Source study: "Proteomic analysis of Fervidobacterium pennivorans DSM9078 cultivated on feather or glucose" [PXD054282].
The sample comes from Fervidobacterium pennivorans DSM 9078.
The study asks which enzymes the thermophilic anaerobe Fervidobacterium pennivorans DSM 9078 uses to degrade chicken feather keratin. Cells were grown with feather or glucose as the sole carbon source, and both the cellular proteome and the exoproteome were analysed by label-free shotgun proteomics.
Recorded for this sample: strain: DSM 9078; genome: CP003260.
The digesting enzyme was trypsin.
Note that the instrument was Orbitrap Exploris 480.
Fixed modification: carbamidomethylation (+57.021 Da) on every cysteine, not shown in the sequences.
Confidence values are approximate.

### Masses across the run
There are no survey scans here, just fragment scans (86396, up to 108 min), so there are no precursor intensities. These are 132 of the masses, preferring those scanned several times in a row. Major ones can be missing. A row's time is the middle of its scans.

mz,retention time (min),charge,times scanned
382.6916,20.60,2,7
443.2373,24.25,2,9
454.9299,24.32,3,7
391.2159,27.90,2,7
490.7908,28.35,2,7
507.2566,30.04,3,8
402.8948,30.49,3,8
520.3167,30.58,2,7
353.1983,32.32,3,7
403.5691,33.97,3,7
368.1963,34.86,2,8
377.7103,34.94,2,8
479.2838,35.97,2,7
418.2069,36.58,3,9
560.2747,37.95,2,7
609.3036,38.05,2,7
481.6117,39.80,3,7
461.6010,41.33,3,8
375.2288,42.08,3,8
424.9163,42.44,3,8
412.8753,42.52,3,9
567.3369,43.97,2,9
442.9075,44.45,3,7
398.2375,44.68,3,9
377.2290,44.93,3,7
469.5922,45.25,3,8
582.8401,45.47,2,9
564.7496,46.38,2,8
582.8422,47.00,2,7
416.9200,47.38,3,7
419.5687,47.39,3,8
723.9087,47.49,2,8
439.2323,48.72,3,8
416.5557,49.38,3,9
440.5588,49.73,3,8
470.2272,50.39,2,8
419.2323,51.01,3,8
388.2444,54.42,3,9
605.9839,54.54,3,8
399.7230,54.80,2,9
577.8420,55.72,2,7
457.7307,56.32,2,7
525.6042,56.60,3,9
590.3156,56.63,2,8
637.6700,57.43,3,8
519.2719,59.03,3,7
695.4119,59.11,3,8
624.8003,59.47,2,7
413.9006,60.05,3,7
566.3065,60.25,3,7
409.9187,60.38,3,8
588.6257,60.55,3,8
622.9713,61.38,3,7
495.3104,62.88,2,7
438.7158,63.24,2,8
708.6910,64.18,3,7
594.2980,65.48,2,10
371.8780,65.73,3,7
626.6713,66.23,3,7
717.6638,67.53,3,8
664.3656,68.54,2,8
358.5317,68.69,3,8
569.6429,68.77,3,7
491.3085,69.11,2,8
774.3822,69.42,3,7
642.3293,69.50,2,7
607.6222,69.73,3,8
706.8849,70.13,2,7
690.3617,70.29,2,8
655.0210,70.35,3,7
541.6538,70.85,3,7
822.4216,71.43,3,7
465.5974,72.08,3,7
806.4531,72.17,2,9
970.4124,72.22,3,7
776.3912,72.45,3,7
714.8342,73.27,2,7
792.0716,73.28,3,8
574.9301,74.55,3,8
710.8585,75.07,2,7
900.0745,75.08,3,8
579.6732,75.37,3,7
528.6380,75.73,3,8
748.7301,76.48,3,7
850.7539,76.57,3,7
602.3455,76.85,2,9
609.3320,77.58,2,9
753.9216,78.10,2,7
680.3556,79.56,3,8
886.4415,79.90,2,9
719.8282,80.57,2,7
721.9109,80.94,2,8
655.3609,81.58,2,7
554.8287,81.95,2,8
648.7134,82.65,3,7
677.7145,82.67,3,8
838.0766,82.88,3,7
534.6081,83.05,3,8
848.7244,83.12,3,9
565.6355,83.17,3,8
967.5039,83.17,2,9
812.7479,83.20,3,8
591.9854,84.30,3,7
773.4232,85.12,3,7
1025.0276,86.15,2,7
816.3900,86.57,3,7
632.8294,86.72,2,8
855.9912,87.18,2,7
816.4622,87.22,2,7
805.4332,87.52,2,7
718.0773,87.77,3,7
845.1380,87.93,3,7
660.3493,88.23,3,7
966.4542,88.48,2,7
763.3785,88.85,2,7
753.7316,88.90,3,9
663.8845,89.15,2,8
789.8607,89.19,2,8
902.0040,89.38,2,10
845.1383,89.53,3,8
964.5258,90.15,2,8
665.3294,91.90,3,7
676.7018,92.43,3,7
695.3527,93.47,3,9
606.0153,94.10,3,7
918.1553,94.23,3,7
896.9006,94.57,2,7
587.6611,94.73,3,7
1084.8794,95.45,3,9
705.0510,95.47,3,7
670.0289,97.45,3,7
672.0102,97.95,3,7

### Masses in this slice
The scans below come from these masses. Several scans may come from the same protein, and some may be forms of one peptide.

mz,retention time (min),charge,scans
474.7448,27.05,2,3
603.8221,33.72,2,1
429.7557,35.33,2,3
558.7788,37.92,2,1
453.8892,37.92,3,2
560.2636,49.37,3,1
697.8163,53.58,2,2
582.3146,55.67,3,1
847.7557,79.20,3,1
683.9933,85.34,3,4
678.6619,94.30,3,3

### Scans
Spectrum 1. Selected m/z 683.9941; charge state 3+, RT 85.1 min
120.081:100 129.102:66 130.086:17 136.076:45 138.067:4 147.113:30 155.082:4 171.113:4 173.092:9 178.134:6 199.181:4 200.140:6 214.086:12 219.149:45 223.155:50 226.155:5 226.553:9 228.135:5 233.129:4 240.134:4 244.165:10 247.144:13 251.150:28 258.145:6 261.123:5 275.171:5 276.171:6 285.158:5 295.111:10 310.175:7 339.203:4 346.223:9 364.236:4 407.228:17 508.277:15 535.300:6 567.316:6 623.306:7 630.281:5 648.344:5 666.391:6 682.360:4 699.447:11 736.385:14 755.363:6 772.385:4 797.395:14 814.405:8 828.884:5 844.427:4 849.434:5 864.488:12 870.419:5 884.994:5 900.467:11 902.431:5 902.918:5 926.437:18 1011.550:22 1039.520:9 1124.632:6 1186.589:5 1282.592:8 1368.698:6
Ranking:
#1 FVFM[Oxidation]NLDDFEKMEIQK [90%]
Labelled peaks: imm(F) = 120.081, y1-H2O = 129.102, y1-NH3 = 130.086, y1 = 147.113, a2 = 219.149, b2 = 247.144, y2-NH3 = 258.145, y2 = 275.171, y5 = 648.344, y12^2 = 755.363, y13^2 = 828.884, y14-CH4SO^2 = 870.419, y14^2 = 902.431, y10 = 1282.592
Probably co-isolated: HILGNFDEIFKIDTPYK, 3+, precursor 684.03. Ions: b2 = 251.150, y2 = 310.175, b3 = 364.236, y3 = 407.228, y4 = 508.277, b5 = 535.300, y5 = 623.306, y6 = 736.385, b7 = 797.395, y7 = 864.488, b8 = 926.437, y8 = 1011.550, b9 = 1039.520, y9 = 1124.632, b10 = 1186.589, y11 = 1368.698

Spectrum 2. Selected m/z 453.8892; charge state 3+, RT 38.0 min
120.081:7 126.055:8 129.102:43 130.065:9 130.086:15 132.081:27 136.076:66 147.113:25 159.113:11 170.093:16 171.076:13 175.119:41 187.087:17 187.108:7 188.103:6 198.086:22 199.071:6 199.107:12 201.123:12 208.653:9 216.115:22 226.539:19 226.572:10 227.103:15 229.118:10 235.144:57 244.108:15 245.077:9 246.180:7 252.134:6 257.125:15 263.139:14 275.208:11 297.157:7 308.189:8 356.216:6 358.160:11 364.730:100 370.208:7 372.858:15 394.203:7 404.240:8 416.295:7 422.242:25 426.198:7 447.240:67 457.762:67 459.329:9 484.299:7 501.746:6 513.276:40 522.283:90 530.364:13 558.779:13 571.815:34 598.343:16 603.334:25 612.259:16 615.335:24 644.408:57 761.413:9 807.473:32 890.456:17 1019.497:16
Ranking:
#1 GWPEETEDLKR [90%]
Labelled peaks: y1 = 175.119, y3^2 = 208.653, a2 = 216.115, b2 = 244.108, y9^3 = 372.858, y3 = 416.295, y9^2 = 558.779, y6 = 761.413, y7 = 890.456, y8 = 1019.497

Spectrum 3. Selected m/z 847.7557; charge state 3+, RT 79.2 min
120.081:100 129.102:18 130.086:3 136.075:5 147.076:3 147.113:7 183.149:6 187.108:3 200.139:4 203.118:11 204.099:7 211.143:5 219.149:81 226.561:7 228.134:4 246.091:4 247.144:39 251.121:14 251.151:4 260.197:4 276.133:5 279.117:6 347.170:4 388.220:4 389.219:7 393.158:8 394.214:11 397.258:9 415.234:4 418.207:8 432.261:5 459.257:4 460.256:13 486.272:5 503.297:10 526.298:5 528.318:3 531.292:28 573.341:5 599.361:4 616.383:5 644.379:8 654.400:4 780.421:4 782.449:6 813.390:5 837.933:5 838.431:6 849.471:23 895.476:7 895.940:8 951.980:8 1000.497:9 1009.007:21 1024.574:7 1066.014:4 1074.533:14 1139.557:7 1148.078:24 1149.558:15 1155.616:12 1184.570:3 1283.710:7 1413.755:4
Against scan 1, this peptide measures about 491.28 Da heavier. Shared peaks include scan 1's b2 and y1. Shifted by that mass, divided by the ion's charge: that scan's y13^2 to 1074.533 (y17^2 here), y14^2 to 1148.078 (y18^2 here).
Ranking:
#1 FVFMNLDDFEKMEIQKEHLK [99%]
Labelled peaks: imm(F) = 120.081, y1-H2O = 129.102, y1-NH3 = 130.086, y1 = 147.113, internal NL-CO = 200.139, a2 = 219.149, internal NL = 228.134, internal MN = 246.091, b2 = 247.144, internal FM-CO = 251.121, internal HL = 251.151, y2 = 260.197, internal FM = 279.117, internal FMN = 393.158, b3 = 394.214, y3 = 397.258, y4 = 526.298, y5 = 654.400, y12^2 = 780.421, y6 = 782.449, y13^2 = 837.933, y13^2 M+1 = 838.431, y15^2 = 951.980, y16-NH3^2 = 1000.497, y16^2 = 1009.007, y8 = 1024.574, y17-NH3^2 = 1066.014, y17^2 = 1074.533, y18-NH3^2 = 1139.557, y18^2 = 1148.078, y9 = 1155.616, y10 = 1283.710

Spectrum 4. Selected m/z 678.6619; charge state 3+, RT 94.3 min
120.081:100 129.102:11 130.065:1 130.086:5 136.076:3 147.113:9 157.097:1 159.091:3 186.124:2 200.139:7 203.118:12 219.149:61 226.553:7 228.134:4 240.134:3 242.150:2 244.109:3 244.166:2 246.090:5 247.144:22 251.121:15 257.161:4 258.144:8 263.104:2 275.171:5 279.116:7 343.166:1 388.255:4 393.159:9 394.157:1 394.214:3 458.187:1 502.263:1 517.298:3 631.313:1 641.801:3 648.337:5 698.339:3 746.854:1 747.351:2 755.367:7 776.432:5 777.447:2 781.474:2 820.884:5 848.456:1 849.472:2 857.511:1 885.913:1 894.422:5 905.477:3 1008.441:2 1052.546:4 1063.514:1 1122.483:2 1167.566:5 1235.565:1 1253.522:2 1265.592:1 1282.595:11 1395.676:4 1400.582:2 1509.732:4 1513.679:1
Relative to scan 1, the neutral mass is about 16.00 Da lighter. The peaks in common include scan 1's b2, y1, y2, y5, y10 and y12^2. Shifted by that mass, divided by the ion's charge: scan 1's y13^2 to 820.884, y14^2 to 894.422.
Ranking:
#1 FVFMNLDDFEKMEIQK [99%]
Labelled peaks: imm(F) = 120.081, y1-H2O = 129.102, y1-NH3 = 130.086, y1 = 147.113, internal NL-CO = 200.139, a2 = 219.149, internal NL = 228.134, internal IQ = 242.150, internal MN = 246.090, b2 = 247.144, internal FM-CO = 251.121, y2-H2O = 257.161, y2-NH3 = 258.144, internal DF = 263.104, y2 = 275.171, internal FM = 279.116, y3 = 388.255, internal FMN = 393.159, b3 = 394.214, internal NLDD = 458.187, y4 = 517.298, y5-NH3 = 631.313, y10^2 = 641.801, y5 = 648.337, y11^2 = 698.339, y12-NH3^2 = 746.854, y12-NH3^2 M+1 = 747.351, y12^2 = 755.367, y6 = 776.432, y13^2 = 820.884, y14-NH3^2 = 885.913, y14^2 = 894.422, y7 = 905.477, y8 = 1052.546, y9 = 1167.566, y10 = 1282.595, y11 = 1395.676, y12 = 1509.732

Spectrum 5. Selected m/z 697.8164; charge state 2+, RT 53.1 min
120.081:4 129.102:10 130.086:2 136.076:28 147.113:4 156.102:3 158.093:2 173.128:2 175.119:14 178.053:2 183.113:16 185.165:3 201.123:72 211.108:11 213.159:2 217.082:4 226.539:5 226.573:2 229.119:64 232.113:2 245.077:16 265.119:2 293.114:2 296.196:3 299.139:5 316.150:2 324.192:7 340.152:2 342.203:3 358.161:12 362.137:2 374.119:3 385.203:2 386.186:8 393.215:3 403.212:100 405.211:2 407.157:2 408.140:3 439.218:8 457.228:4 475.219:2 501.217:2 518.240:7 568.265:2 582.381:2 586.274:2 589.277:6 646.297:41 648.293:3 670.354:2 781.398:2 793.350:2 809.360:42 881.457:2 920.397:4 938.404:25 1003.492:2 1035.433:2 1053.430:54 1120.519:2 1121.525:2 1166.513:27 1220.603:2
Ranking:
#1 EVIDEYGADPMR [99%]
Labelled peaks: imm(Y) = 136.076, y1-NH3 = 158.093, y1 = 175.119, internal VI-CO = 185.165, a2 = 201.123, b2-H2O = 211.108, internal VI = 213.159, internal DE-CO = 217.082, b2 = 229.119, internal DE = 245.077, internal EY-CO = 265.119, internal EY = 293.114, b3-H2O = 324.192, internal IDE-H2O = 340.152, b3 = 342.203, internal IDE = 358.161, y3-H2O = 385.203, y3-NH3 = 386.186, y3 = 403.212, internal YGAD = 407.157, internal DEY = 408.140, b4-H2O = 439.218, b4 = 457.228, y4-NH3 = 501.217, y4 = 518.240, b5-H2O = 568.265, b5 = 586.274, y5 = 589.277, y6 = 646.297, y7 = 809.360, y8-H2O = 920.397, y8 = 938.404, y9 = 1053.430, y10 = 1166.513

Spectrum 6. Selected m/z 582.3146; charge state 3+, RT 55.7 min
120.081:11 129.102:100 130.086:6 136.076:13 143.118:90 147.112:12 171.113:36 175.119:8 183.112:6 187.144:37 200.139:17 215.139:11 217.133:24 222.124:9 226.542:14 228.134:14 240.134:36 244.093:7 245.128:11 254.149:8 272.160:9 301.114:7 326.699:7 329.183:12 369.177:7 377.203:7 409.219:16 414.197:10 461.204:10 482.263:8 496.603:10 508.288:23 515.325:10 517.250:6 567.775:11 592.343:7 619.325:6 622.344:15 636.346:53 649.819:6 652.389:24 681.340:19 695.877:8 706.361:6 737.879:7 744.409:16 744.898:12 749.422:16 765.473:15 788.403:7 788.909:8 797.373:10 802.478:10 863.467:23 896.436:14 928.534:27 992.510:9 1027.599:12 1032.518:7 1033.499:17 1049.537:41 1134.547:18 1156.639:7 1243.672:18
Ranking:
#1 EKPFSEVYIHQLVR [99%]
Labelled peaks: imm(F) = 120.081, imm(Y) = 136.076, y1 = 175.119, b2-H2O = 240.134, y5^2 = 326.699, internal PFSE = 461.204, y12^3 = 496.603, y4 = 515.325, y10^2 = 622.344, y5 = 652.389, y11^2 = 695.877, y12^2 = 744.409, y6 = 765.473, y7 = 928.534, y8 = 1027.599, y9 = 1156.639, y10 = 1243.672
Probably co-isolated: GITINITHVEYQTEK, 3+, precursor 582.64. Ions: y1 = 147.112, b2 = 171.113, b3 = 272.160, y3 = 377.203, y7 = 896.436, y8 = 1033.499, y9 = 1134.547

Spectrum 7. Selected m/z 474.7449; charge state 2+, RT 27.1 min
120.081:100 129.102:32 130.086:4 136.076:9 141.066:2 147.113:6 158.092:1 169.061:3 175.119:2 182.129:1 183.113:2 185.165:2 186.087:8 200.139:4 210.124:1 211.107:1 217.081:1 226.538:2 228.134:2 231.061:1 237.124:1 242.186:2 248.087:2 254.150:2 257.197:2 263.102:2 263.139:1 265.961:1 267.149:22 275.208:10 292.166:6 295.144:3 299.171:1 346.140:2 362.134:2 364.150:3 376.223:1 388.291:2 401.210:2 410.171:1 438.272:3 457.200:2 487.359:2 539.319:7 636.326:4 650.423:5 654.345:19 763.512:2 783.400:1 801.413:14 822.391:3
Ranking:
#1 FFDTYKK [99%]
Labelled peaks: imm(F) = 120.081, y1-H2O = 129.102, y1-NH3 = 130.086, imm(Y) = 136.076, y1 = 147.113, internal DT = 217.081, y2-H2O = 257.197, internal FD = 263.102, a2 = 267.149, y2 = 275.208, internal YK = 292.166, b2 = 295.144, internal FDT-H2O = 346.140, internal FDT = 364.150, y6^2 = 401.210, b3 = 410.171, y3 = 438.272, y4 = 539.319, y5 = 654.345, y6-H2O = 783.400, y6 = 801.413
Probably co-isolated: ANIYVLKK, 2+, precursor 474.80. Ions: b2 = 186.087, b3 = 299.171, y3 = 388.291, y4 = 487.359, y5 = 650.423, y6 = 763.512

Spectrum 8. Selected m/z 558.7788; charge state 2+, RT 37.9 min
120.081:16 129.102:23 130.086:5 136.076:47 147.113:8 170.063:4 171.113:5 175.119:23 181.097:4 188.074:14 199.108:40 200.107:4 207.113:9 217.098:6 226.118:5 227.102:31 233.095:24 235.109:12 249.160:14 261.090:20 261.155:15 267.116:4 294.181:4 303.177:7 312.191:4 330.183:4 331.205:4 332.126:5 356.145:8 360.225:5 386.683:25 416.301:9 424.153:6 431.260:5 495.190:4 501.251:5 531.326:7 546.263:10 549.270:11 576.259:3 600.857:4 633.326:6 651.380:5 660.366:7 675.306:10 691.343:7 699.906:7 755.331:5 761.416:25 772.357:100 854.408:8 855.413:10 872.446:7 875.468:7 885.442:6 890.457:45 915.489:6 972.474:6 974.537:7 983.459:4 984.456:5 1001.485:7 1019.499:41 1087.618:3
Against scan 2, this peptide measures about 243.10 Da lighter. Recurring here: that scan's y1, y3, y6, y7 and y8.
Ranking:
#1 PEETEDLKR [99%]
Labelled peaks: y1 = 175.119, a2 = 199.108, b2 = 227.102, b3 = 356.145, y3 = 416.301, y8-H2O^2 = 501.251, y4 = 531.326, y5 = 660.366, y6 = 761.416, y7-H2O = 872.446, y7 = 890.457, y8-H2O = 1001.485, y8 = 1019.499

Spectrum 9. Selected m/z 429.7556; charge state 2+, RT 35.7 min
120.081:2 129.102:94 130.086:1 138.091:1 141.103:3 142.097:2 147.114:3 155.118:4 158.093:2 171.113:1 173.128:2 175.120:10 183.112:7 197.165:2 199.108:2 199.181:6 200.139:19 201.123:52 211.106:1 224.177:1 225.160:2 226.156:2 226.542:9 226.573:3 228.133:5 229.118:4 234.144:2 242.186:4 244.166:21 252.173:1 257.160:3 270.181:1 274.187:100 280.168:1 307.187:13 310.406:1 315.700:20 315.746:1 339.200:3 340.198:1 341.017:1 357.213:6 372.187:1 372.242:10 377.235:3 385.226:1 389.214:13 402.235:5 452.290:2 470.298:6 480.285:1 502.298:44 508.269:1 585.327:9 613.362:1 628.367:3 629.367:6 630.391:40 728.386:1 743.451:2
Ranking:
#1 DLKLDVR [99%]
Labelled peaks: y1-NH3 = 158.093, y1 = 175.120, a2 = 201.123, b2-H2O = 211.106, b2 = 229.118, internal LK = 242.186, y2-NH3 = 257.160, y2 = 274.187, y5-NH3^2 = 307.187, y5^2 = 315.700, b3-H2O = 339.200, b3 = 357.213, y3-NH3 = 372.187, y6^2 = 372.242, y3 = 389.214, b4-H2O = 452.290, b4 = 470.298, y4 = 502.298, b5 = 585.327, y5-NH3 = 613.362, y5 = 630.391

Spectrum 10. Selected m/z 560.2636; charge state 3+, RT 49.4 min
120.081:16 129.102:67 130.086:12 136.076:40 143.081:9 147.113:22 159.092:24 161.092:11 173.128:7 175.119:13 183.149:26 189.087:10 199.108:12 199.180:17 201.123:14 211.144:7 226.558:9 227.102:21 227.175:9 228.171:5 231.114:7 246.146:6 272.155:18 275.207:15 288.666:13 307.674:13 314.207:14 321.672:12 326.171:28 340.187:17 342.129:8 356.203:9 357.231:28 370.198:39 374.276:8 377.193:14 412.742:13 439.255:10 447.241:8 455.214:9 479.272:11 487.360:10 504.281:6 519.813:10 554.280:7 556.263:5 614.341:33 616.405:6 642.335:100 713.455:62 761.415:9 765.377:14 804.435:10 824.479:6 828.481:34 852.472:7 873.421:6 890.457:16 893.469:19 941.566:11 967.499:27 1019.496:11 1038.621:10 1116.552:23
Compared with scan 2, this peptide measures about 319.12 Da heavier. Shared peaks include that scan's y1, y6, y7 and y8.
Ranking:
#1 STMGWPEETEDLKR [85%]
Labelled peaks: imm(W) = 159.092, a2 = 161.092, y1 = 175.119, b2 = 189.087, y6 = 761.415, y7 = 890.457, y8 = 1019.496, y9 = 1116.552

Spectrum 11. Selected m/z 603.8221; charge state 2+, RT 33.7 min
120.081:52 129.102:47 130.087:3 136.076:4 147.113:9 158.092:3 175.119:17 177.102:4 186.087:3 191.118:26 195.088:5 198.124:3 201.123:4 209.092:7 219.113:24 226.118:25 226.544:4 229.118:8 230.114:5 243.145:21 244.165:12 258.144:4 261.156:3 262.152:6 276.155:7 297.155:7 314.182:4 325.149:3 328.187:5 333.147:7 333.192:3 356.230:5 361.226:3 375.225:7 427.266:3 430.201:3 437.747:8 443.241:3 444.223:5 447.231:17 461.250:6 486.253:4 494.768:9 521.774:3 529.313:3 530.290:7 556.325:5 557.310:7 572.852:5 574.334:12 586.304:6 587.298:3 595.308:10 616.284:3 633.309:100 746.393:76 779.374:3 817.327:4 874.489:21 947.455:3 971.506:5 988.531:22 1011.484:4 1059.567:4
Ranking:
#1 FANKIWNASR [99%]
Labelled peaks: imm(F) = 120.081, y1-NH3 = 158.092, y1 = 175.119, internal AN = 186.087, a2 = 191.118, b2 = 219.113, internal NK = 243.145, y2 = 262.152, internal ANK = 314.182, internal NKI = 356.230, internal ANKI = 427.266, y4-NH3 = 430.201, y7^2 = 437.747, b4-H2O = 443.241, b4-NH3 = 444.223, y4 = 447.231, b4 = 461.250, y8-NH3^2 = 486.253, y8^2 = 494.768, y9-NH3^2 = 521.774, y9^2 = 530.290, b5-H2O = 556.325, b5-NH3 = 557.310, b5 = 574.334, precursor-NH3^2 = 595.308, y5-NH3 = 616.284, y5 = 633.309, y6 = 746.393, y7 = 874.489, y8-NH3 = 971.506, y8 = 988.531, y9 = 1059.567

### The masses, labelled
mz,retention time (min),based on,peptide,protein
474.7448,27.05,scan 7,FFDTYKK,valS
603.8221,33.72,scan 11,FANKIWNASR,valS
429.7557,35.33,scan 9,DLKLDVR,valS
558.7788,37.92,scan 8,PEETEDLKR,valS
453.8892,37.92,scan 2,GWPEETEDLKR,valS
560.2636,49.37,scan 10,STMGWPEETEDLKR,valS
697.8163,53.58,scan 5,EVIDEYGADPMR,valS
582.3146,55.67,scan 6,EKPFSEVYIHQLVR,valS
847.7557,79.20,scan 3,FVFMNLDDFEKMEIQKEHLK,valS
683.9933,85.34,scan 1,FVFM[Oxidation]NLDDFEKMEIQK,valS
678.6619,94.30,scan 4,FVFMNLDDFEKMEIQK,valS

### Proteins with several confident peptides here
- Scans 1, 2, 3, 4, 5, 6, 7, 8, 9, 10 and 11: 10 peptides of Valine--tRNA ligase (valS, H9UBI1). These scans cover residues 458-471, 502-515, 534-545 and 557-600 of its 867 residues.